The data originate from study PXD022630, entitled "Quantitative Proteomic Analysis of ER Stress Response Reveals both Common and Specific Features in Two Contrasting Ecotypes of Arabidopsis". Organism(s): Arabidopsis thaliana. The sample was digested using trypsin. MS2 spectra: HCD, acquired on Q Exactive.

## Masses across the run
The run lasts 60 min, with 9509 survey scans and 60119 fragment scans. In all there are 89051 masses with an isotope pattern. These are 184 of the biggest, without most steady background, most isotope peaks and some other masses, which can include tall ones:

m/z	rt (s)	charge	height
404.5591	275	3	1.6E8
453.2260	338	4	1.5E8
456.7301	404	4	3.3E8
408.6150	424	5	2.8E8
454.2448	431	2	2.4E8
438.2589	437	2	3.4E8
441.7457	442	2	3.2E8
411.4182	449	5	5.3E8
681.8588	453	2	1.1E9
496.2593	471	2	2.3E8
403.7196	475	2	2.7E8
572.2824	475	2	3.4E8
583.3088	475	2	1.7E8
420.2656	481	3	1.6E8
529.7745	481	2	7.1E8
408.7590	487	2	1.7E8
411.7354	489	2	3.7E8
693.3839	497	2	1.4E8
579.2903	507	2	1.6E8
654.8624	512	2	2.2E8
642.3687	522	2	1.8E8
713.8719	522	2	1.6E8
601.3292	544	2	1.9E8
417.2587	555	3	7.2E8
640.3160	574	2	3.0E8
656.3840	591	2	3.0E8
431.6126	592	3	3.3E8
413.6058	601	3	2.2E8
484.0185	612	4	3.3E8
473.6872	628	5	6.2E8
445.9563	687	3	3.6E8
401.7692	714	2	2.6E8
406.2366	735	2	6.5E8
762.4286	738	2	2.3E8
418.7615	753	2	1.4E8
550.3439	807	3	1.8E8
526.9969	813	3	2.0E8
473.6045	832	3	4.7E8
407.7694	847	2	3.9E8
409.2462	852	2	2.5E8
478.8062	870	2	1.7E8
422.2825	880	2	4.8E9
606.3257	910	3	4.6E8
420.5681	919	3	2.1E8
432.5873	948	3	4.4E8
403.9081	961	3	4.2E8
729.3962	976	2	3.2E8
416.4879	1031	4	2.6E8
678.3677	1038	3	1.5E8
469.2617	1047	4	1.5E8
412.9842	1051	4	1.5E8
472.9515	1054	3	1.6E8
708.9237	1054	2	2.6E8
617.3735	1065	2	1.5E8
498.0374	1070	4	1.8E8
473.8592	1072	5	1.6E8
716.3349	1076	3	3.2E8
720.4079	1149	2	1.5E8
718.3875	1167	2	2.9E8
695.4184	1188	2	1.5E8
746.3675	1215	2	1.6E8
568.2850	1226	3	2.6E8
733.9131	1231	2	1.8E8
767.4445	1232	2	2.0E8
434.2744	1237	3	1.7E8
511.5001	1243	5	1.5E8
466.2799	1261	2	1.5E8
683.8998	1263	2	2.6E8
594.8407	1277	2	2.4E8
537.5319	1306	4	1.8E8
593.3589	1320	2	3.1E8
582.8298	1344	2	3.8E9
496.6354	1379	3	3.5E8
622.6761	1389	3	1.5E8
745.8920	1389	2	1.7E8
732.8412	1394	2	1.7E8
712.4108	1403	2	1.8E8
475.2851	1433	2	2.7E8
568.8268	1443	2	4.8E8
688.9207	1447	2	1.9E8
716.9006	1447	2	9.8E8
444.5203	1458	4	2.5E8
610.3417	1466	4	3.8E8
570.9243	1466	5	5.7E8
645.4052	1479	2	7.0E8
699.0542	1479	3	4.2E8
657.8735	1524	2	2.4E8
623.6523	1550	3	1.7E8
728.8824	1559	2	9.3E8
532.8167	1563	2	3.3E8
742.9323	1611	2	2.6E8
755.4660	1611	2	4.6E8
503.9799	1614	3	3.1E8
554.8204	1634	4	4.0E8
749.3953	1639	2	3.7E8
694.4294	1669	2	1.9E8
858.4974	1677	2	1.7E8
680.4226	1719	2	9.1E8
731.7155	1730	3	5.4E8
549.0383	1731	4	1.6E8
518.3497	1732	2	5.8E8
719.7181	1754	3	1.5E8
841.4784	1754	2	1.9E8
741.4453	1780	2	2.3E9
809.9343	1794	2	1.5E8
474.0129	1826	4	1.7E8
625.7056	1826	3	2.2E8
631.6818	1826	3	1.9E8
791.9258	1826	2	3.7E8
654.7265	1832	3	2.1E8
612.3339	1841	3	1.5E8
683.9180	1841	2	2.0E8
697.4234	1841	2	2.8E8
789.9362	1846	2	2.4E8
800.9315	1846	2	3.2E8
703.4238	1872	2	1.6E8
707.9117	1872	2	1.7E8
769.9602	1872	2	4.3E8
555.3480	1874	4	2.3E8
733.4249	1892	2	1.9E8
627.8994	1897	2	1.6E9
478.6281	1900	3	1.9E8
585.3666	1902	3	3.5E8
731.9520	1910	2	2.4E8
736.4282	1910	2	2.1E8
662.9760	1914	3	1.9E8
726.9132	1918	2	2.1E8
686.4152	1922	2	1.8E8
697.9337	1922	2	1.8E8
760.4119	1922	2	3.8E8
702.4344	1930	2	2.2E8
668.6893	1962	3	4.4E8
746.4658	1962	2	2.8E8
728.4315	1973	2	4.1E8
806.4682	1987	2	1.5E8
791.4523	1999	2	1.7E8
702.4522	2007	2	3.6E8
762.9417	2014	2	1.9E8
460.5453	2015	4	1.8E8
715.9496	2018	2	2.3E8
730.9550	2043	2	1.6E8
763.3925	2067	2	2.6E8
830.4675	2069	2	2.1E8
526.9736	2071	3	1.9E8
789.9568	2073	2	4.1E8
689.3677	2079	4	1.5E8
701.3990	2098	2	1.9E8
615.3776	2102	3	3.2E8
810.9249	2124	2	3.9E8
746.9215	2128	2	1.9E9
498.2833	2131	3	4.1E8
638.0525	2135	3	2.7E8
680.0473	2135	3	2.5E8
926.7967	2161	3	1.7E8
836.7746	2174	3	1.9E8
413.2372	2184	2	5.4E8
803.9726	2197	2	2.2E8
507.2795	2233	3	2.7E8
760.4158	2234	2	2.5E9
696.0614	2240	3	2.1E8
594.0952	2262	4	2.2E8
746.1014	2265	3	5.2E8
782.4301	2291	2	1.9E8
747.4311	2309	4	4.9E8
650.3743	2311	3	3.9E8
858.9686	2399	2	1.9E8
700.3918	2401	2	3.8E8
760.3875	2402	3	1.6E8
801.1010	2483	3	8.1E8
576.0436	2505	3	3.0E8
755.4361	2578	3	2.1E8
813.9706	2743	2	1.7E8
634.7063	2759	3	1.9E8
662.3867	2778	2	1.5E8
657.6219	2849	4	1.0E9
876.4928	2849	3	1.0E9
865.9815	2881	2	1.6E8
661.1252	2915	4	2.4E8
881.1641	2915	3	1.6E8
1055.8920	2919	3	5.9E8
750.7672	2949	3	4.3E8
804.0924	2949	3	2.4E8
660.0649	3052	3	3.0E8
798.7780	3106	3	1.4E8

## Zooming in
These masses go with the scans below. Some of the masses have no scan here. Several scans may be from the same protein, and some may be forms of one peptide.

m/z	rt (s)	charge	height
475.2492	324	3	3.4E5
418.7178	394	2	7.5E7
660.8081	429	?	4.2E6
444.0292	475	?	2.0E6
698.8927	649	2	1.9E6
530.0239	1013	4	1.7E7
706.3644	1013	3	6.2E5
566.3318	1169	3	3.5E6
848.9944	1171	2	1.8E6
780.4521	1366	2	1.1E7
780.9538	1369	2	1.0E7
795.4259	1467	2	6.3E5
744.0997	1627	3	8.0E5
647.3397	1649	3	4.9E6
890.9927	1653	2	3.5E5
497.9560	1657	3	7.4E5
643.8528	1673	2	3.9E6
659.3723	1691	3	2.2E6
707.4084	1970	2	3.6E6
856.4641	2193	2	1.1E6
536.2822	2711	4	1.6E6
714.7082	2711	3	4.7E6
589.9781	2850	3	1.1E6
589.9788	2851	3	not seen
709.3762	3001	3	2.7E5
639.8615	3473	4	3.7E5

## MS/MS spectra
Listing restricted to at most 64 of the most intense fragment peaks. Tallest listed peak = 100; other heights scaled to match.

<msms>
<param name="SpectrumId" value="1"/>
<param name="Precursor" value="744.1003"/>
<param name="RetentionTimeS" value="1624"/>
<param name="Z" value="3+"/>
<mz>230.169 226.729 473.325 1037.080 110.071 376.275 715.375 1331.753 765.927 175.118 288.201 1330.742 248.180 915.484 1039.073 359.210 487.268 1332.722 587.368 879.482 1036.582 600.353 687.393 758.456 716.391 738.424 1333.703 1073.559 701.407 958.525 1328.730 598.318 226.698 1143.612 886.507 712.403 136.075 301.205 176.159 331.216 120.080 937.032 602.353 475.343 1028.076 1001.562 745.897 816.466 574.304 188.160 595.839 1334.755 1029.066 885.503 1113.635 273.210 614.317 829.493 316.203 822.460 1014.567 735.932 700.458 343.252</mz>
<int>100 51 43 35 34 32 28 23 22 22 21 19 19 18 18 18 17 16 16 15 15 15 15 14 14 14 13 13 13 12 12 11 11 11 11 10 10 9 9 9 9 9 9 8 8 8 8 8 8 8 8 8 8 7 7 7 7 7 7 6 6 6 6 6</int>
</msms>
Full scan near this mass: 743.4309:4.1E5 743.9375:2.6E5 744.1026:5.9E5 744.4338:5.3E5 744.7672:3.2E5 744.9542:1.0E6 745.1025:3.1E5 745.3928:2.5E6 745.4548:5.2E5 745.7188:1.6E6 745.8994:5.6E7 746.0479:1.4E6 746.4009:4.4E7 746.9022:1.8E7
Proposed sequence: [TMT6plex]-EQIDSLK[TMT6plex]EEINPK[TMT6plex]
Conf.: confident
Annotated peaks: intact tag 230.169, a(1) 331.216, b(1) 359.210, y(1) 376.275, y(2) 473.325, b(2) 487.268, y(3) 587.368, b(3) 600.353, a(4) 687.393, y(4) 700.458, b(4) 715.375, precursor-NH3+++ 738.424, y(9)++ 758.456, b(9)++ 765.927, b(10)++ 822.460, y(5) 829.493, b(11)++ 879.482, b(6) 915.484, y(6) 958.525

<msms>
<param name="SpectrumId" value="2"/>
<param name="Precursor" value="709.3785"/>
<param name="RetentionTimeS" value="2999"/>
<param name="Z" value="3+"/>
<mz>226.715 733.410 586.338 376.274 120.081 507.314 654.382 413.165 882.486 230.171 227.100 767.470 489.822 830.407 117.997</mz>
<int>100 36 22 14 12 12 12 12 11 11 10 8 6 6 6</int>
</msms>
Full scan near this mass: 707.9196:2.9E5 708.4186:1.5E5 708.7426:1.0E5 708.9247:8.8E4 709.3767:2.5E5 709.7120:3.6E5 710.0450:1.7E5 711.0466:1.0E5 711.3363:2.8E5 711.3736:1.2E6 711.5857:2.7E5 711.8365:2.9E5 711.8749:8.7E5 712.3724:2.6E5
Proposed sequence: [TMT6plex]-DAGIFPEADVDLFMK[TMT6plex]
Conf.: confident
Annotated peaks: imm F 120.081, int. PE 227.100, intact tag 230.171, y(1) 376.274, int. PEAD 413.165, y(2) 507.314, b(4) 586.338, y(3) 654.382, b(5) 733.410, y(4) 767.470, y(5) 882.486

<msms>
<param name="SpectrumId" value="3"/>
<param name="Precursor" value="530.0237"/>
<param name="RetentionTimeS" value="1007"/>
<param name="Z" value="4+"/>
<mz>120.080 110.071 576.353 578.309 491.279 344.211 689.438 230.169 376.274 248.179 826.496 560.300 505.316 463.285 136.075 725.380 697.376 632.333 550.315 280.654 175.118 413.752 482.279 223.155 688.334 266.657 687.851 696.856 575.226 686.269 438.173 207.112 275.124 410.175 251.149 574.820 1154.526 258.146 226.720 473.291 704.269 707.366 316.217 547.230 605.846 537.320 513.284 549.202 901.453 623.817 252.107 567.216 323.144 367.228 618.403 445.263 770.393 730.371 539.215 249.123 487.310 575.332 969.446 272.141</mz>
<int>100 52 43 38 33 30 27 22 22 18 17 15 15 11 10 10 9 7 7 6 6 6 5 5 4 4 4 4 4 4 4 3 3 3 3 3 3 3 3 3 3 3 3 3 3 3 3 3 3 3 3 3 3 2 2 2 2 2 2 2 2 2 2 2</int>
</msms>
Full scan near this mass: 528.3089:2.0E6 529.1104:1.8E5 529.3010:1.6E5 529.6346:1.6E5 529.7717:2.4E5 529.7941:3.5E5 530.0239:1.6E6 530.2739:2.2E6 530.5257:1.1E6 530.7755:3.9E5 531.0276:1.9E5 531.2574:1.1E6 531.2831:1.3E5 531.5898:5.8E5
Proposed sequence: [TMT6plex]-NFSFEDANHHIAEK[TMT6plex]
Conf.: confident
Annotated peaks: imm H 110.071, imm F 120.080, int. HI-CO 223.155, intact tag 230.169, int. HI 251.149, int. NH 252.107, int. HH 275.124, a(1) 316.217, int. ANH 323.144, b(1) 344.211, y(1) 376.274, y(5)++ 413.752, int. DANH 438.173, a(2) 463.285, y(6)++ 482.279, y(2)-H2O 487.310, b(2) 491.279, y(2) 505.316, a(3) 550.315, b(3)-H2O 560.300, y(8)++ 574.820, y(8)++ isotope 575.332, y(3) 576.353, b(3) 578.309, y(9)-NH3++ 623.817, y(9)++ 632.333, y(10)-H2O++ 687.851, y(10)-NH3++ 688.334, y(4) 689.438, y(10)++ 696.856, a(4) 697.376, b(4)-H2O 707.366, b(4) 725.380, y(11)++ 770.393, y(5) 826.496, b(6) 969.446, b(8) 1154.526

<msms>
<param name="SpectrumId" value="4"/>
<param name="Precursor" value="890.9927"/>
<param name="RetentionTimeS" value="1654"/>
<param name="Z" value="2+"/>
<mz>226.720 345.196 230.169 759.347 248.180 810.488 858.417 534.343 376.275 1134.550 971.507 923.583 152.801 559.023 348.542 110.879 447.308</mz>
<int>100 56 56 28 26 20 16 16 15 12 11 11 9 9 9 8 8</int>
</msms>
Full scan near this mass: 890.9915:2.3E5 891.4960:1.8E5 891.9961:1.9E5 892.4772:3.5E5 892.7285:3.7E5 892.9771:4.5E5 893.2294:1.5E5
Proposed sequence: [TMT6plex]-N[Deamidated]GNQDVIYLSAK[TMT6plex]
Conf.: possible
Not ruled out: [TMT6plex]-N[Deamidated]GNQDVLYLSAK[TMT6plex] (possible)
Annotated peaks (top candidate): intact tag 230.169, b(1) 345.196, y(1) 376.275, y(2) 447.308, y(3) 534.343, b(5) 759.347, y(5) 810.488, b(6) 858.417, y(6) 923.583, b(7) 971.507, b(8) 1134.550

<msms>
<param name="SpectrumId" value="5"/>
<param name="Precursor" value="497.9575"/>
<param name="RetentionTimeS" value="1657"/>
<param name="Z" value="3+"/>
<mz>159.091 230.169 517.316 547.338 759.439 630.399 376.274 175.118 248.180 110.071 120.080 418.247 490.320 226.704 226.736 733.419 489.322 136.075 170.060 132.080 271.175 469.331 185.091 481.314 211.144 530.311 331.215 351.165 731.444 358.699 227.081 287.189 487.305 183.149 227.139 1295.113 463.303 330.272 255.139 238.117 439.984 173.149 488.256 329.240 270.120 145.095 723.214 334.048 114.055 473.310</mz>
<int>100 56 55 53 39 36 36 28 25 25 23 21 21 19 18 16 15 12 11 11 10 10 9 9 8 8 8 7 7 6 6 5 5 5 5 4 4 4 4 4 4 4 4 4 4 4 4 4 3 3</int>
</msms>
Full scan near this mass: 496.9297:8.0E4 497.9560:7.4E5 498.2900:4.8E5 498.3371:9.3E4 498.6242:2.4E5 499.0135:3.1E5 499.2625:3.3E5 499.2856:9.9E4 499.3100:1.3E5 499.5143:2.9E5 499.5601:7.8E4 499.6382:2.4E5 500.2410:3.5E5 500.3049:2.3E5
Proposed sequence: [TMT6plex]-TSVLEWGNK[TMT6plex]
Conf.: probable
Annotated peaks: imm W 159.091, intact tag 230.169, b(1) 331.215, y(4)-NH3++ 358.699, y(1) 376.274, b(2) 418.247, a(3) 489.322, y(2) 490.320, b(3) 517.316, y(3)-NH3 530.311, y(3) 547.338, b(4) 630.399, a(5) 731.444, y(4) 733.419, b(5) 759.439

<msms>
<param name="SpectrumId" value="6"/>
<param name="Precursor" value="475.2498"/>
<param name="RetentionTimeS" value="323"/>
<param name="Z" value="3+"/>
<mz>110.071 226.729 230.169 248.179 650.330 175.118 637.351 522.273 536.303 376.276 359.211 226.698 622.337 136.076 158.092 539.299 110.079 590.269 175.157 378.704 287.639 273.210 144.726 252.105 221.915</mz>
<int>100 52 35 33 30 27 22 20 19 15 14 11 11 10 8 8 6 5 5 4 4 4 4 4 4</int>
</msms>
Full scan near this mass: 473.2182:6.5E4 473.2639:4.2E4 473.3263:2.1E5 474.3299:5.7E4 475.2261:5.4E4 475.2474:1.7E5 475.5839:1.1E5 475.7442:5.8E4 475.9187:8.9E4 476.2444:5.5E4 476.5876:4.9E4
Proposed sequence: [TMT6plex]-EYQHTC[Carbamidomethyl]K[TMT6plex]
Conf.: probable
Annotated peaks: imm H 110.071, imm Y 136.076, intact tag 230.169, b(1) 359.211, y(1) 376.276, y(4)-H2O++ 378.704, b(2) 522.273, y(2) 536.303, a(3) 622.337, y(3) 637.351, b(3) 650.330

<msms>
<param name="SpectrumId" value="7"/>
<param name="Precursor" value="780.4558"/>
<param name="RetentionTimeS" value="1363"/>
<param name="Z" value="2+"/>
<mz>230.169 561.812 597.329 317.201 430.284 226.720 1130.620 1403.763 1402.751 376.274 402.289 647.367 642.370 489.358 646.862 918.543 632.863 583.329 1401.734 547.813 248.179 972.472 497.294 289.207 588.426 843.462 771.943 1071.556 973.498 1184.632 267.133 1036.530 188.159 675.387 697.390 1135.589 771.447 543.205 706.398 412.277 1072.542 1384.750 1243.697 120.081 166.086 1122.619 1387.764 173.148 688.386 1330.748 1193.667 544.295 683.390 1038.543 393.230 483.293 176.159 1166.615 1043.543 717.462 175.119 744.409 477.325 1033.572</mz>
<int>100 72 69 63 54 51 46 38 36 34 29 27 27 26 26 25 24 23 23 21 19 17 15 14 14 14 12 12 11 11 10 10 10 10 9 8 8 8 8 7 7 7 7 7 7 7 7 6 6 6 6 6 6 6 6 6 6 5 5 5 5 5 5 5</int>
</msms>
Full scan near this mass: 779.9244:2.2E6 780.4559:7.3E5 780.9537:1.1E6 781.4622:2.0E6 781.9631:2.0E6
Proposed sequence: [TMT6plex]-SLPDSNEVLK[TMT6plex]
Conf.: confident
Annotated peaks: intact tag 230.169, a(1) 289.207, b(1) 317.201, y(1) 376.274, a(2) 402.289, b(2)-H2O 412.277, b(2) 430.284, y(2) 489.358, int. PDSNE 543.205, y(3) 588.426, b(4) 642.370, y(4) 717.462, precursor-H2O++ 771.447, precursor-NH3++ 771.943, y(6) 918.543, b(7) 972.472, y(7) 1033.572, a(8) 1043.543, b(8) 1071.556, b(8) isotope 1072.542, y(8) 1130.620, b(9)-H2O 1166.615, b(9) 1184.632, y(9) 1243.697

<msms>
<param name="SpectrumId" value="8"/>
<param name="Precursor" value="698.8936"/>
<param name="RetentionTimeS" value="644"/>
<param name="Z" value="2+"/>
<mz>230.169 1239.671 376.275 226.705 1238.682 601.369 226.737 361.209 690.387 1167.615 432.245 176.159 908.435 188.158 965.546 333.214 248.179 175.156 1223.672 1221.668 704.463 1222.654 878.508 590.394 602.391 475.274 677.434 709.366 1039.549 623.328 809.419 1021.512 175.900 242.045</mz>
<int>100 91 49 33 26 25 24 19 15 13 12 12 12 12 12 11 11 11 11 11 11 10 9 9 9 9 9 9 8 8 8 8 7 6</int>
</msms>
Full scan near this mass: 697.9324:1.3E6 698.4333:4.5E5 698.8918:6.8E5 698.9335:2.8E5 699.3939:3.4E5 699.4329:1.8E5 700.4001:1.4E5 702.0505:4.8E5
Proposed sequence: [TMT6plex]-MASSNSTIK[TMT6plex]
Conf.: confident
Annotated peaks: intact tag 230.169, a(1) 333.214, b(1) 361.209, y(1) 376.275, b(2) 432.245, y(4) 677.434, precursor-NH3++ 690.387, y(6) 878.508, b(7) 908.435, y(7) 965.546, b(8) 1021.512

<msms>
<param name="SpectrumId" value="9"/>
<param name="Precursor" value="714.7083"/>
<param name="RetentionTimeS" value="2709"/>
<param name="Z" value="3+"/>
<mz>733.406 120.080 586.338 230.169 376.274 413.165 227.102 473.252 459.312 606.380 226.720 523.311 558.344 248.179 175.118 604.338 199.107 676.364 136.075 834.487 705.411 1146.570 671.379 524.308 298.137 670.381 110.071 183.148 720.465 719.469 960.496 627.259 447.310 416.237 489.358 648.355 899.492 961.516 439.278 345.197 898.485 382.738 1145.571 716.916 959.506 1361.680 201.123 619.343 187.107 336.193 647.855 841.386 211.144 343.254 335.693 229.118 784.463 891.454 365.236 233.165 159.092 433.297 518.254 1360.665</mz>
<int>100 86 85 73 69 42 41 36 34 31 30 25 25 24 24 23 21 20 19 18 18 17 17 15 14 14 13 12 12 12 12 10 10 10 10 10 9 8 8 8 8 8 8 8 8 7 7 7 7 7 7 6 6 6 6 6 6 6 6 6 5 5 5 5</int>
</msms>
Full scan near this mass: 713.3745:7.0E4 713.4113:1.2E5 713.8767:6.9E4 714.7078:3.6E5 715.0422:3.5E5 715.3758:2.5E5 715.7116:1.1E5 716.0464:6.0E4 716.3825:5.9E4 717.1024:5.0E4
Compared with scan 2, the neutral mass is about 15.99 Da heavier. Shared peaks include scan 2's b(4), b(5) and y(1). Moved by the same mass: that scan's y(2) to 523.311, y(3) to 670.381, y(5) to 898.485.
Proposed sequence: [TMT6plex]-DAGIFPEADVDLFM[Oxidation]K[TMT6plex]
Conf.: confident
Annotated peaks: imm F 120.080, intact tag 230.169, int. PEA 298.137, y(3)++ 335.693, b(1) 345.197, y(1) 376.274, int. PEAD 413.165, b(2) 416.237, y(2)-CH4SO 459.312, b(3) 473.252, y(2) 523.311, y(2) isotope 524.308, a(4) 558.344, b(4) 586.338, y(3)-CH4SO 606.380, int. PEADVD 627.259, y(3) 670.381, a(5) 705.411, y(4)-CH4SO 719.469, b(5) 733.406, y(5)-CH4SO 834.487, y(5) 898.485, y(5) isotope 899.492, b(7) 959.506, b(9) 1145.571

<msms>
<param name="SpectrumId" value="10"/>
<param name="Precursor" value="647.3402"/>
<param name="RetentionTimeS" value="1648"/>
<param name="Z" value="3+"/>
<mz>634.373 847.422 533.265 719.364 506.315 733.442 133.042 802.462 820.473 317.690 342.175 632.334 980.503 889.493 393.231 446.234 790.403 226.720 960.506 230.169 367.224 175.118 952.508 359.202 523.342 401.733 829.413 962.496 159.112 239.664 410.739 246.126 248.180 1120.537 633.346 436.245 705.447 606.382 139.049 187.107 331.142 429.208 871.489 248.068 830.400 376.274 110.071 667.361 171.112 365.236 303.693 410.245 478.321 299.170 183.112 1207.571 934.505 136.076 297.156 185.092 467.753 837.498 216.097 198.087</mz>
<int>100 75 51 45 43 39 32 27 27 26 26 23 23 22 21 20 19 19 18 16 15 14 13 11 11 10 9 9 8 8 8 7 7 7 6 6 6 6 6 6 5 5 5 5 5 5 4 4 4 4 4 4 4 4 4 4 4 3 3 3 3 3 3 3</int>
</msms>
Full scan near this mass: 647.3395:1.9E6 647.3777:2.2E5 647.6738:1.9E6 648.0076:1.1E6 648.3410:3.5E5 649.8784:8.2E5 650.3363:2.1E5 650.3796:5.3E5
Proposed sequence: [TMT6plex]-YIQVSC[Carbamidomethyl]LGASVSSPSR
Conf.: confident
Annotated peaks: imm C(cam) 133.042, imm Y 136.076, int. VS-CO 159.112, int. LG 171.112, y(1) 175.118, int. SP 185.092, int. VS 187.107, int. GAS-H2O 198.087, int. GAS 216.097, intact tag 230.169, int. SC[Carbamidomethyl] 248.068, int. C[Carbamidomethyl]LG 331.142, y(3)-NH3 342.175, y(3) 359.202, a(1) 365.236, b(1) 393.231, y(4)-NH3 429.208, y(4) 446.234, a(2) 478.321, b(2) 506.315, y(5) 533.265, a(3) 606.382, y(6) 632.334, y(6) isotope 633.346, b(3) 634.373, a(4) 705.447, y(7) 719.364, b(4) 733.442, y(8) 790.403, b(5)-H2O 802.462, b(5) 820.473, y(9)-H2O 829.413, y(9)-NH3 830.400, y(9) 847.422, a(6) 952.508, y(10) 960.506, b(6)-H2O 962.496, b(6) 980.503, y(11) 1120.537, y(12) 1207.571

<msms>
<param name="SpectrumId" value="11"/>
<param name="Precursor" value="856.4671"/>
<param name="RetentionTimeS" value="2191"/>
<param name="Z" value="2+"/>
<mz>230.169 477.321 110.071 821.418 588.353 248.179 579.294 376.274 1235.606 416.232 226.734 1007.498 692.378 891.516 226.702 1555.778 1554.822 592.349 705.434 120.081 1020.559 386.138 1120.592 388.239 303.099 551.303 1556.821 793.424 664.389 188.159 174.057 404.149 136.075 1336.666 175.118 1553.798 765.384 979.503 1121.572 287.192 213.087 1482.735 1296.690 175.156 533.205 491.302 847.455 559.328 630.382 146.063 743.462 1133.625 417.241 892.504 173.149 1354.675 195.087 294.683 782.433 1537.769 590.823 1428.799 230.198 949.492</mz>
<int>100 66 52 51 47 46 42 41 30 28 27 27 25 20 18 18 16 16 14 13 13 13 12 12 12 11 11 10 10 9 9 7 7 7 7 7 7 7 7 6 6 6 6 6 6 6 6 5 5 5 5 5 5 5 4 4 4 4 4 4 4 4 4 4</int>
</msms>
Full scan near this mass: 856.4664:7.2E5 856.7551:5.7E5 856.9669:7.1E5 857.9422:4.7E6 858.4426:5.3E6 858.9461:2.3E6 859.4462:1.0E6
Proposed sequence: [TMT6plex]-GEYIEWLDTK[TMT6plex]
Conf.: confident
Annotated peaks: imm Y 136.075, intact tag 230.169, b(1) 287.192, y(1) 376.274, a(2) 388.239, b(2) 416.232, b(2) isotope 417.241, y(2) 477.321, a(3) 551.303, b(3) 579.294, y(3) 592.349, a(4) 664.389, b(4) 692.378, y(4) 705.434, a(5) 793.424, b(5) 821.418, precursor-H2O++ 847.455, y(5) 891.516, y(5) isotope 892.504, a(6) 979.503, b(6) 1007.498, y(6) 1020.559, b(7) 1120.592, y(7) 1133.625, b(8) 1235.606, y(8) 1296.690, b(9) 1336.666

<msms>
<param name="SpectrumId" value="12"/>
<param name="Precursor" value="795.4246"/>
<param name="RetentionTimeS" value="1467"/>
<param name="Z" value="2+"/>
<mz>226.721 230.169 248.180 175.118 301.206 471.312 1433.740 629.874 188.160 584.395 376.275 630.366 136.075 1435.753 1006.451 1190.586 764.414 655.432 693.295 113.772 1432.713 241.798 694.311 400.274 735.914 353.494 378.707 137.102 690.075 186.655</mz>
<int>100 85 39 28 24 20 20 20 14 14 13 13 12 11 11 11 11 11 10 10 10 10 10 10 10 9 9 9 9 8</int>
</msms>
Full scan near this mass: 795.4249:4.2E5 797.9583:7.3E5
Proposed sequence: [TMT6plex]-AVALALEGEC[Carbamidomethyl]TAR
Conf.: confident
Annotated peaks: y(1) 175.118, intact tag 230.169, b(1) 301.206, b(2) 400.274, b(3) 471.312, b(4) 584.395, b(5) 655.432, y(6) 693.295, y(9) 1006.451, y(11) 1190.586

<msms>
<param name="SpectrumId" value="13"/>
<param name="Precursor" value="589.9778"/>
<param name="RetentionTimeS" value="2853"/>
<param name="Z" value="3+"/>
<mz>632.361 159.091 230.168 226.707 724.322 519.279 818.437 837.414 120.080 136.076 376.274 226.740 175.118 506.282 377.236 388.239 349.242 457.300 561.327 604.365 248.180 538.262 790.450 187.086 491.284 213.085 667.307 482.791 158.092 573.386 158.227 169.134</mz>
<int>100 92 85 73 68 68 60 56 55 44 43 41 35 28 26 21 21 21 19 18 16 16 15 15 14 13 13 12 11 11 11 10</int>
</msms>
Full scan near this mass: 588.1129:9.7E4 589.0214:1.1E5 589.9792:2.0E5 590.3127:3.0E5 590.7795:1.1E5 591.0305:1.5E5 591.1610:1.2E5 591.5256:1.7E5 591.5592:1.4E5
Proposed sequence: [TMT6plex]-ASMIWIIGEYAER
Conf.: confident
Annotated peaks: imm Y 136.076, y(1)-NH3 158.092, imm W 159.091, y(1) 175.118, intact tag 230.168, b(2) 388.239, a(3) 491.284, b(3) 519.279, y(4) 538.262, a(4) 604.365, b(4) 632.361, y(5) 667.307, y(6) 724.322, a(5) 790.450, b(5) 818.437, y(7) 837.414

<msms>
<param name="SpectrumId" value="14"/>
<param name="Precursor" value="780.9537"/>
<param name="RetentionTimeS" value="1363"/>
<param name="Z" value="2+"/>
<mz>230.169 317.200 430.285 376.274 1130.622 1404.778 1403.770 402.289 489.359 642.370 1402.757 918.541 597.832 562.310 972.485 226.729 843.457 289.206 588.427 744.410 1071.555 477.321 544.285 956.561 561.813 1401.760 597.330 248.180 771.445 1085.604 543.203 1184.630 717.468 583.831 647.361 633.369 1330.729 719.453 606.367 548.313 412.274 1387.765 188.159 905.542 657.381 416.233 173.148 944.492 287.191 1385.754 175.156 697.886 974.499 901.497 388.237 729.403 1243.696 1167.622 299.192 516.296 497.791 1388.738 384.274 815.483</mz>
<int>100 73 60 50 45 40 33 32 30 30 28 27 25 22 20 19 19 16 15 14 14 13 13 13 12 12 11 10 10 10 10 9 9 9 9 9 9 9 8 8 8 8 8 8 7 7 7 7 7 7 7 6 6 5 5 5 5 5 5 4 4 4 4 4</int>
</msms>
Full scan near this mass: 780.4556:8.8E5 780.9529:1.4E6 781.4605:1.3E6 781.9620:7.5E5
Proposed sequence: [TMT6plex]-SLPDSNEVLK[TMT6plex] selected as M+1
Conf.: confident
Annotated peaks: intact tag 230.169, a(1) 289.206, b(1) 317.200, y(1) 376.274, a(2) 402.289, b(2)-H2O 412.274, b(2) 430.285, y(2) 489.359, int. PDSNE 543.203, y(3) 588.427, b(4) 642.370, y(4) 717.468, b(5) 729.403, precursor-H2O++ 771.445, y(6) 918.541, a(7) 944.492, b(7) 972.485, b(8) 1071.555, y(8) 1130.622, b(9) 1184.630, y(9) 1243.696

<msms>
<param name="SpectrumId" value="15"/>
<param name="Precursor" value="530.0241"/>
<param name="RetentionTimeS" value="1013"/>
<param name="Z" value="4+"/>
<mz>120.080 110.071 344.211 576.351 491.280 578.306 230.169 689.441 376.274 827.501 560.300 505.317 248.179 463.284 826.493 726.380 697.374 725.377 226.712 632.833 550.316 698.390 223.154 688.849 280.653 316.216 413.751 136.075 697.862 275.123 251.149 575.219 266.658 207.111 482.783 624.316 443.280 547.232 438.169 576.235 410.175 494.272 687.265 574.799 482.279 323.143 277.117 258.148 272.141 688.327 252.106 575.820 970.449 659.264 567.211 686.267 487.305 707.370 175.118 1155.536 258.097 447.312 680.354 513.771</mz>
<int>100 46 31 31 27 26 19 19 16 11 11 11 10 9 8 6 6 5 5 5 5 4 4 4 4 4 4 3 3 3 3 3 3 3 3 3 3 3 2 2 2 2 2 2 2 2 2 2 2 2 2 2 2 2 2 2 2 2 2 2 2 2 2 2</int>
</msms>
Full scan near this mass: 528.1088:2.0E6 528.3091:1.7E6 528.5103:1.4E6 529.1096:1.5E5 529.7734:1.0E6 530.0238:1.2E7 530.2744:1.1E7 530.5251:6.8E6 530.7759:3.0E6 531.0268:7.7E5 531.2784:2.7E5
The same precursor as scan 3 and at about the same time. Recurring here: that scan's b(4), y(1), y(2), y(3), y(4), y(5), y(5)++ and y(6)++.
Proposed sequence: [TMT6plex]-NFSFEDANHHIAEK[TMT6plex]
Conf.: confident
Annotated peaks: imm H 110.071, imm F 120.080, int. HI-CO 223.154, intact tag 230.169, int. HI 251.149, int. NH 252.106, int. HH 275.123, int. FE 277.117, a(1) 316.216, int. ANH 323.143, b(1) 344.211, y(1) 376.274, y(5)++ 413.751, int. DANH 438.169, a(2) 463.284, y(6)++ 482.279, y(2)-H2O 487.305, b(2) 491.280, y(2) 505.317, a(3) 550.316, b(3)-H2O 560.300, y(3) 576.351, b(3) 578.306, y(4) 689.441, a(4) 697.374, a(4) isotope 698.390, b(4)-H2O 707.370, b(4) 725.377, y(5) 826.493

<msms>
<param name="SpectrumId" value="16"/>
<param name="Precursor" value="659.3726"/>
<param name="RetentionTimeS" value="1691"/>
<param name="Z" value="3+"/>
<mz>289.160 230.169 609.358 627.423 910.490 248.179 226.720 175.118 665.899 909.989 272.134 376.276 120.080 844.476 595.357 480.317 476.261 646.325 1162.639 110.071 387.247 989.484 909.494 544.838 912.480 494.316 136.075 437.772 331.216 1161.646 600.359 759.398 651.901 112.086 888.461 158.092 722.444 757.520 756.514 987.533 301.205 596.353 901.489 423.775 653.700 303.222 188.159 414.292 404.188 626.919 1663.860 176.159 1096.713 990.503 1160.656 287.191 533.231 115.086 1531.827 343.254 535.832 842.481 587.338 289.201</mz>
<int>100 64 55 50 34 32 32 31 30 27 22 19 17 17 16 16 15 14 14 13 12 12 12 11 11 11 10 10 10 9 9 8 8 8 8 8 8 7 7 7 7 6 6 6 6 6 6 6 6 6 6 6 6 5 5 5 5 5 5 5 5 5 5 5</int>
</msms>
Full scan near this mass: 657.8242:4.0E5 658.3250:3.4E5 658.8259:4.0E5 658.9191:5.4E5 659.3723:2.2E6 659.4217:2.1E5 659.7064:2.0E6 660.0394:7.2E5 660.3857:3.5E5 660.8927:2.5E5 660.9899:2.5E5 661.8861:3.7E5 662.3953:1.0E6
Proposed sequence: [TMT6plex]-GK[TMT6plex]ETLTELIEDNR
Conf.: confident
Annotated peaks: imm R-NH3 112.086, y(1)-NH3 158.092, y(1) 175.118, intact tag 230.169, y(2)-NH3 272.134, b(1) 287.191, y(2) 289.160, b(3)++ 387.247, y(3) 404.188, b(4)++ 437.772, b(5)++ 494.316, y(4) 533.231, b(6)-H2O++ 535.832, b(6)++ 544.838, b(7)-H2O++ 600.359, b(7)++ 609.358, b(2)-NH3 627.423, precursor-NH3+++ 653.700, b(8)++ 665.899, b(9)++ 722.444, y(6) 759.398, b(11)++ 844.476, b(12)++ 901.489, y(8) 989.484, y(8) isotope 990.503

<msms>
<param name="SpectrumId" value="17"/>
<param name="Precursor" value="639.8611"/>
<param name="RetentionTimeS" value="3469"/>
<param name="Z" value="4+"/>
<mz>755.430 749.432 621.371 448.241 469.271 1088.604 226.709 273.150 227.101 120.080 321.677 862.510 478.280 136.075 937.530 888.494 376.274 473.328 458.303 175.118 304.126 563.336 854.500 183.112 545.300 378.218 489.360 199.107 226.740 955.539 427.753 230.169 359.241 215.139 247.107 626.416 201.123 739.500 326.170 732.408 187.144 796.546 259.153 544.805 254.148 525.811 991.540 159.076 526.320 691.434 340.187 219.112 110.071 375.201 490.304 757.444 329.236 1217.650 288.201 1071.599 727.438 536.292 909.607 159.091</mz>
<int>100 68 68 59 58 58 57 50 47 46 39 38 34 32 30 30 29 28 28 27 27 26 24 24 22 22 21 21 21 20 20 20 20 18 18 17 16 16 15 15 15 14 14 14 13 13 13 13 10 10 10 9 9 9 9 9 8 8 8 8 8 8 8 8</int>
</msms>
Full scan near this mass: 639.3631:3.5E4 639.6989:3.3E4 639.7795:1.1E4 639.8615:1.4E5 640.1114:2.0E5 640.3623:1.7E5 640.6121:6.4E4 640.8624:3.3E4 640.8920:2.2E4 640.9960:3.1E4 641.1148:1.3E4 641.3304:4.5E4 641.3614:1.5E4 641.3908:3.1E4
Proposed sequence: [TMT6plex]-M[Oxidation]APPLVTLLSAEPEIQYVALR
Conf.: confident
Annotated peaks: imm Y 136.075, int. SA 159.076, y(1) 175.118, int. VT-H2O 183.112, int. TL-CO 187.144, int. EP-CO 199.107, int. VT 201.123, int. TL 215.139, int. EP 227.101, intact tag 230.169, y(2) 288.201, int. PEI 340.187, y(3) 359.241, b(2) 448.241, y(4) 458.303, y(9)-NH3++ 536.292, y(9)++ 544.805, b(3) 545.300, y(5) 621.371, b(5)-CH4SO 691.434, a(5) 727.438, y(6)-NH3 732.408, y(6) 749.432, b(5) 755.430, b(6) 854.500, y(7) 862.510, b(7)-H2O 937.530, b(7) 955.539, y(8) 991.540, y(9) 1088.604, y(10) 1217.650

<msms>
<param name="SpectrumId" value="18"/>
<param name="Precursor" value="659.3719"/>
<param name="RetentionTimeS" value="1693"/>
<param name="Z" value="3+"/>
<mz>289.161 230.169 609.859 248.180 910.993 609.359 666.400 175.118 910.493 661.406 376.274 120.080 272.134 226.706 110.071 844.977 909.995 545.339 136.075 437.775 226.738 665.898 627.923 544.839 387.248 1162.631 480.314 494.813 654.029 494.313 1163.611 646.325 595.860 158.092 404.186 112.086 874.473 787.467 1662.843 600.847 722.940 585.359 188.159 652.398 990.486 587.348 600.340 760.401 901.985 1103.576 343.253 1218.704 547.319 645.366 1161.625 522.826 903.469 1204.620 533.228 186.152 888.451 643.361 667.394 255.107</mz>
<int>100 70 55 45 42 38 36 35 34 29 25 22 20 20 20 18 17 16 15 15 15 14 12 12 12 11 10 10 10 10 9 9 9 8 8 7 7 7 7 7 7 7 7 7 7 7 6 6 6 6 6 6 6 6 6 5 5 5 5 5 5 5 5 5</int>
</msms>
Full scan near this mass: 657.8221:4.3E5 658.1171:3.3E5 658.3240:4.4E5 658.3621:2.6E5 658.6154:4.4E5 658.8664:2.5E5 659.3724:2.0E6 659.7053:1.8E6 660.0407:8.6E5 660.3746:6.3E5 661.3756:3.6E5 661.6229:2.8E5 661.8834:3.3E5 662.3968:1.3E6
The same precursor as scan 16 and at about the same time. Recurring here: scan 16's b(5)++, b(6)++, b(7)++, b(8)++, y(1), y(2), y(3) and y(4).
Proposed sequence: [TMT6plex]-GK[TMT6plex]ETLTELIEDNR
Conf.: confident
Annotated peaks: imm R-NH3 112.086, y(1)-NH3 158.092, y(1) 175.118, intact tag 230.169, y(2)-NH3 272.134, y(2) 289.161, b(3)++ 387.248, y(3) 404.186, b(4)++ 437.775, b(5)++ 494.313, b(5)++ isotope 494.813, y(4) 533.228, b(6)++ 544.839, b(6)++ isotope 545.339, b(7)-NH3++ 600.847, b(7)++ 609.359, b(7)++ isotope 609.859, b(8)++ 665.898, y(7) 888.451

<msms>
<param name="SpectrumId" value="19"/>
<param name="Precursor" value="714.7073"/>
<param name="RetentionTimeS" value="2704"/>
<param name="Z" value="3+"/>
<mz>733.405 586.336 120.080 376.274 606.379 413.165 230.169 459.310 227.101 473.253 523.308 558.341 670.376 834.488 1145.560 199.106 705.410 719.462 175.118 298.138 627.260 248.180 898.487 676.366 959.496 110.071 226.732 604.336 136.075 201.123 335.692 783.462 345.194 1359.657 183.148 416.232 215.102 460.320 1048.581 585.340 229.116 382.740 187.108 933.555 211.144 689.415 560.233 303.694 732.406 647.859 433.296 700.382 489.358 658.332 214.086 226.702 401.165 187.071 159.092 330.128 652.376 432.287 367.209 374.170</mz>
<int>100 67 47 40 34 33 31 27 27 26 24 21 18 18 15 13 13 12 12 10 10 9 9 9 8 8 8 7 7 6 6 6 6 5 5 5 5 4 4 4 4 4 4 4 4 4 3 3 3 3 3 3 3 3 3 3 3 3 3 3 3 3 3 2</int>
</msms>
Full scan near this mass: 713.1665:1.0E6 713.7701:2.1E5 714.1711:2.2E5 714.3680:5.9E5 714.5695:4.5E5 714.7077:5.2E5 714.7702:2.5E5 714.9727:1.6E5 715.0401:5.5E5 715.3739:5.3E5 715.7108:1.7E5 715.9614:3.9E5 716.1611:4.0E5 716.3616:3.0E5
Same precursor as scan 9 and at about the same time. The peaks in common include that scan's b(5), b(7), b(9), y(1), y(2), y(3), y(3)++ and y(5).
Proposed sequence: [TMT6plex]-DAGIFPEADVDLFM[Oxidation]K[TMT6plex]
Conf.: confident
Annotated peaks: imm F 120.080, int. AD 187.071, int. DV-CO 187.108, int. PE-CO 199.106, int. DL-CO 201.123, int. DV 215.102, int. PE 227.101, int. DL 229.116, intact tag 230.169, int. PEA 298.138, y(3)-CH4SO++ 303.694, int. DVD 330.128, y(3)++ 335.692, b(1) 345.194, int. FPE 374.170, y(1) 376.274, int. ADVD 401.165, int. PEAD 413.165, b(2) 416.232, y(2)-CH4SO 459.310, y(2)-CH4SO isotope 460.320, b(3) 473.253, y(2) 523.308, a(4) 558.341, b(4) 586.336, y(3)-CH4SO 606.379, int. PEADVD 627.260, y(3) 670.376, a(5) 705.410, y(4)-CH4SO 719.462, b(5) 733.405, y(4) 783.462, y(5)-CH4SO 834.488, y(5) 898.487, y(6)-CH4SO 933.555, b(7) 959.496, y(7)-CH4SO 1048.581, b(9) 1145.560, b(11) 1359.657

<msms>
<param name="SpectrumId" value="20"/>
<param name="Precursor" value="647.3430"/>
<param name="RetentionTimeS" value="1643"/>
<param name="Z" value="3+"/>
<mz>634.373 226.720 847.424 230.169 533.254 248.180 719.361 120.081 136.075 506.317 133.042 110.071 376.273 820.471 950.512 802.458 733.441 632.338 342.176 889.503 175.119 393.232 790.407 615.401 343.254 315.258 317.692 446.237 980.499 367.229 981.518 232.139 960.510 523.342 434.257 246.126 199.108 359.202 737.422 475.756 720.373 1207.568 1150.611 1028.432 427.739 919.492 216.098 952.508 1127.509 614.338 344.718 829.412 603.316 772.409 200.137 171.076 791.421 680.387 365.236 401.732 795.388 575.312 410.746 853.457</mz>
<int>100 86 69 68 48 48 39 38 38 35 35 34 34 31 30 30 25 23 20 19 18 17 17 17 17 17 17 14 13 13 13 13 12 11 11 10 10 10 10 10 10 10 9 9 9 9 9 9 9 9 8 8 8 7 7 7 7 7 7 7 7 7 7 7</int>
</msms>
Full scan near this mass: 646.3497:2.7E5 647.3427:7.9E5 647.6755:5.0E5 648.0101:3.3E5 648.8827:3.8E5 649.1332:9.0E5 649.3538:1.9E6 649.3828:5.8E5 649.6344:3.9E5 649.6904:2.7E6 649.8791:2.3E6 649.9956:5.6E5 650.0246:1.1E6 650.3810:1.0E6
The same precursor as scan 10 and at about the same time. Shared peaks include scan 10's y(3), y(4), y(6), y(7), y(8), y(9), y(10) and y(12).
Proposed sequence: [TMT6plex]-YIQVSC[Carbamidomethyl]LGASVSSPSR
Conf.: probable
Annotated peaks: imm C(cam) 133.042, imm Y 136.075, y(1) 175.119, int. GAS 216.098, intact tag 230.169, y(3)-NH3 342.176, y(3) 359.202, a(1) 365.236, b(1) 393.232, y(4) 446.237, b(2) 506.317, y(6) 632.338, b(3) 634.373, y(7) 719.361, y(7) isotope 720.373, b(4) 733.441, y(8) 790.407, y(8) isotope 791.421, b(5)-H2O 802.458, b(5) 820.471, y(9)-H2O 829.412, y(9) 847.424, a(6) 952.508, y(10) 960.510, b(6) 980.499, b(6) isotope 981.518, b(8) 1150.611, y(12) 1207.568

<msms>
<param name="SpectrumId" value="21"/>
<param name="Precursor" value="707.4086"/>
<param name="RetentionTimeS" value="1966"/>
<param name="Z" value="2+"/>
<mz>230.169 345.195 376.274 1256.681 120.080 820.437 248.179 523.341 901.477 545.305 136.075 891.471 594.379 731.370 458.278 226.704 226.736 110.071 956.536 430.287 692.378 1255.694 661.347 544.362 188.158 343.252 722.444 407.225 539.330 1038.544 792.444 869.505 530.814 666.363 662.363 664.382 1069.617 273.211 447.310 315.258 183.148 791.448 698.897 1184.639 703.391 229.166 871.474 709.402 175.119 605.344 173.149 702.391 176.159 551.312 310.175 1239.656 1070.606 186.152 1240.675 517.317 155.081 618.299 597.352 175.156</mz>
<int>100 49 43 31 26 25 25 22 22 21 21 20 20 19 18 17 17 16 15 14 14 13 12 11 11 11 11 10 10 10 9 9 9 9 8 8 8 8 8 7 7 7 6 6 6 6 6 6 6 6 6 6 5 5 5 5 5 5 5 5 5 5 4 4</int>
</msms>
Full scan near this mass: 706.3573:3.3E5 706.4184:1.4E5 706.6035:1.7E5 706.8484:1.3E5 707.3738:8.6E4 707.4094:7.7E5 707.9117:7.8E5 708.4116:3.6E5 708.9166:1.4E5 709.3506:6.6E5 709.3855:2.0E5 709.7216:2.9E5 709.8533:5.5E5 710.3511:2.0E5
Proposed sequence: [TMT6plex]-DISFQAFK[TMT6plex]
Conf.: confident
Annotated peaks: imm F 120.080, intact tag 230.169, b(1) 345.195, y(1) 376.274, a(2) 430.287, b(2) 458.278, a(3) 517.317, y(2) 523.341, b(3) 545.305, y(3) 594.379, a(4) 664.382, b(4) 692.378, precursor-NH3++ 698.897, a(5) 792.444, b(5) 820.437, y(5) 869.505, b(6) 891.471, y(6) 956.536, b(7) 1038.544, y(7) 1069.617, y(7) isotope 1070.606

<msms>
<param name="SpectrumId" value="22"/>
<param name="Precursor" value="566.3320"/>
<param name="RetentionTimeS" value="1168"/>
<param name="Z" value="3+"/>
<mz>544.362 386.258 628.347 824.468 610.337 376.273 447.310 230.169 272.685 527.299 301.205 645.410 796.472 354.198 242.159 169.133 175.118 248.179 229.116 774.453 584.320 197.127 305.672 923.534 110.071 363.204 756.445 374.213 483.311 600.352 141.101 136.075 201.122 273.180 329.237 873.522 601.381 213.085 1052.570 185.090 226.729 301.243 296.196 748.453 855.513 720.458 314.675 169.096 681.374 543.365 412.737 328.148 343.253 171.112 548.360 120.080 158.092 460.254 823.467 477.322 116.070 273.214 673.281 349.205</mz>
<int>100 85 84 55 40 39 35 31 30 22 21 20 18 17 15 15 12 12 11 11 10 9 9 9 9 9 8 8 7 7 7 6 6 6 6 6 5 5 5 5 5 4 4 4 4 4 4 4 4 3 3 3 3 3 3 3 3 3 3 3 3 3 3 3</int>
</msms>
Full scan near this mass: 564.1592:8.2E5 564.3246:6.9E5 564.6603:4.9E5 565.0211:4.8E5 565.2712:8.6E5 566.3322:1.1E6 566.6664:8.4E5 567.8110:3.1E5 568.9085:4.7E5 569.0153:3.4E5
Proposed sequence: [TMT6plex]-APETPVVETPAK[TMT6plex]
Conf.: confident
Annotated peaks: int. PA-CO 141.101, int. PA 169.096, int. PV-CO 169.133, int. PV 197.127, int. VE-CO 201.122, int. VE 229.116, intact tag 230.169, y(3)++ 272.685, a(1) 273.214, int. PVV 296.196, b(1) 301.205, int. PET 328.148, y(1) 376.273, y(2) 447.310, b(3) 527.299, y(3) 544.362, a(4) 600.352, b(4)-H2O 610.337, b(4) 628.347, y(4) 645.410, y(5)-H2O 756.445, y(5) 774.453, a(6) 796.472, b(6) 824.468, y(6)-H2O 855.513, y(6) 873.522, b(7) 923.534, b(8) 1052.570

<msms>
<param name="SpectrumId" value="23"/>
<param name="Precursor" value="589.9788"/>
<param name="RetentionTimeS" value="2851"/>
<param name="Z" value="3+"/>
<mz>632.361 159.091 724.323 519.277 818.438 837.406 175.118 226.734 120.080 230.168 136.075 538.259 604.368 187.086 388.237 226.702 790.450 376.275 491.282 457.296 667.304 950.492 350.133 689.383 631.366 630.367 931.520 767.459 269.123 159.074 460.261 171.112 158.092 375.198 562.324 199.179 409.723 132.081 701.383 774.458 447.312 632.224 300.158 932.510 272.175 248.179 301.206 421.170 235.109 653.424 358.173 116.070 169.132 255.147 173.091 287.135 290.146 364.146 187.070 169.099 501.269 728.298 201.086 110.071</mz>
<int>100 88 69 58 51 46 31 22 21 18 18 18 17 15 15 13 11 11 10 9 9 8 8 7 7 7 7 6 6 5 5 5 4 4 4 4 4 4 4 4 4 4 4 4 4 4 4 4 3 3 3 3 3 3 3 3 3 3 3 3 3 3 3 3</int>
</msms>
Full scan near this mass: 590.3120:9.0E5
The same precursor as scan 13 and at about the same time. Recurring here: that scan's b(3), b(4), b(5), y(1), y(4), y(5), y(6) and y(7).
Proposed sequence: [TMT6plex]-ASMIWIIGEYAER
Conf.: confident
Annotated peaks: imm Y 136.075, y(1)-NH3 158.092, int. GE-CO 159.074, imm W 159.091, int. IG 171.112, int. AE-CO 173.091, y(1) 175.118, int. GE 187.070, int. AE 201.086, intact tag 230.168, int. YA 235.109, y(2)-NH3 287.135, int. IGE 300.158, b(1) 301.206, int. GEY 350.133, y(3)-NH3 358.173, int. EYA 364.146, y(3) 375.198, b(2) 388.237, int. GEYA 421.170, a(3) 491.282, b(3)-H2O 501.269, b(3) 519.277, y(4) 538.259, a(4) 604.368, b(4) 632.361, y(5) 667.304, y(6) 724.323, a(5) 790.450, b(5) 818.438, y(7) 837.406, b(6) 931.520, b(6) isotope 932.510, y(8) 950.492

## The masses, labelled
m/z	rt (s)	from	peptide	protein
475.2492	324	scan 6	[TMT6plex]-EYQHTC[Carbamidomethyl]K[TMT6plex]	hypothetical protein (A0A7G2EB77)
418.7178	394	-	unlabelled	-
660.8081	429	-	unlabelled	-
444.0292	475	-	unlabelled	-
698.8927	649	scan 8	[TMT6plex]-MASSNSTIK[TMT6plex]	ABCG36
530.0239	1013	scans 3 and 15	[TMT6plex]-NFSFEDANHHIAEK[TMT6plex]	At2g20360
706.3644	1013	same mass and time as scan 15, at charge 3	[TMT6plex]-NFSFEDANHHIAEK[TMT6plex]	At2g20360
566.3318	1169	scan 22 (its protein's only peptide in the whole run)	[TMT6plex]-APETPVVETPAK[TMT6plex]	PCAP2 (rests on one peptide)
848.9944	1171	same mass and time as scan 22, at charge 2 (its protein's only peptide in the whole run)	[TMT6plex]-APETPVVETPAK[TMT6plex]	PCAP2 (rests on one peptide)
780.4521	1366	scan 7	[TMT6plex]-SLPDSNEVLK[TMT6plex]	BETAB-AD
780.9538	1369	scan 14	[TMT6plex]-SLPDSNEVLK[TMT6plex] selected as M+1	BETAB-AD
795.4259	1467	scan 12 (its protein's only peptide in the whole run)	[TMT6plex]-AVALALEGEC[Carbamidomethyl]TAR	U-box domain-containing protein (A0A654G098) (rests on one peptide)
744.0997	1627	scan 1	[TMT6plex]-EQIDSLK[TMT6plex]EEINPK[TMT6plex]	UGT75D1
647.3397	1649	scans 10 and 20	[TMT6plex]-YIQVSC[Carbamidomethyl]LGASVSSPSR	At2g20360
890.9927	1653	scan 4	[TMT6plex]-N[Deamidated]GNQDVIYLSAK[TMT6plex] (I or L uncertain)	BETAB-AD (or a close relative)
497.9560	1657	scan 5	[TMT6plex]-TSVLEWGNK[TMT6plex]	hypothetical protein (A0A7G2EB77)
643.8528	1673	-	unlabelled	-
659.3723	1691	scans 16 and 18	[TMT6plex]-GK[TMT6plex]ETLTELIEDNR	UGT75D1
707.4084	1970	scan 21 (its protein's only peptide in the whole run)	[TMT6plex]-DISFQAFK[TMT6plex]	DUF7734 domain-containing protein (A0A1P8AX61) (rests on one peptide)
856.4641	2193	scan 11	[TMT6plex]-GEYIEWLDTK[TMT6plex]	UGT75D1
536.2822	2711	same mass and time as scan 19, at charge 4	[TMT6plex]-DAGIFPEADVDLFM[Oxidation]K[TMT6plex]	ABCG36 (or a close relative)
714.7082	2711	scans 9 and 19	[TMT6plex]-DAGIFPEADVDLFM[Oxidation]K[TMT6plex]	ABCG36 (or a close relative)
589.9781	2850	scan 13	[TMT6plex]-ASMIWIIGEYAER	BETAB-AD (or a close relative)
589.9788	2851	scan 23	[TMT6plex]-ASMIWIIGEYAER	BETAB-AD (or a close relative)
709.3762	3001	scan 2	[TMT6plex]-DAGIFPEADVDLFMK[TMT6plex]	ABCG36 (or a close relative)
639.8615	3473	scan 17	[TMT6plex]-M[Oxidation]APPLVTLLSAEPEIQYVALR	BETAB-AD (or a close relative)

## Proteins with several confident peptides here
- Scans 1, 11, 16 and 18: 3 peptides of UDP-glycosyltransferase 75D1 (UGT75D1, O23406). These scans cover residues 105-117, 214-226 and 266-275 of its 474 residues.
- Scans 2, 8, 9 and 19: 2 peptides of ABC transporter G family member 36 (ABCG36, Q9XIE2). These scans cover residues 291-305 and 744-752 of its 1469 residues. 1 of the peptides could also come from a close relative.
- Scans 3, 10, 15 and 20: 2 peptides of NADH dehydrogenase [ubiquinone] 1 alpha subcomplex subunit 9, mitochondrial (At2g20360, Q9SK66). These scans cover residues 153-166 and 180-195 of its 402 residues.
- Scans 4, 7, 13, 14, 17 and 23: 4 peptides of Beta-adaptin-like protein B (BETAB-AD, Q9SUS3). These scans cover residues 284-304, 446-458, 799-808 and 838-849 of its 894 residues. 3 of the peptides could also come from a close relative.
- Scans 5 and 6: 2 peptides of hypothetical protein (AT9943_LOCUS7725, A0A7G2EB77). These scans cover residues 371-377 and 459-467 of its 591 residues.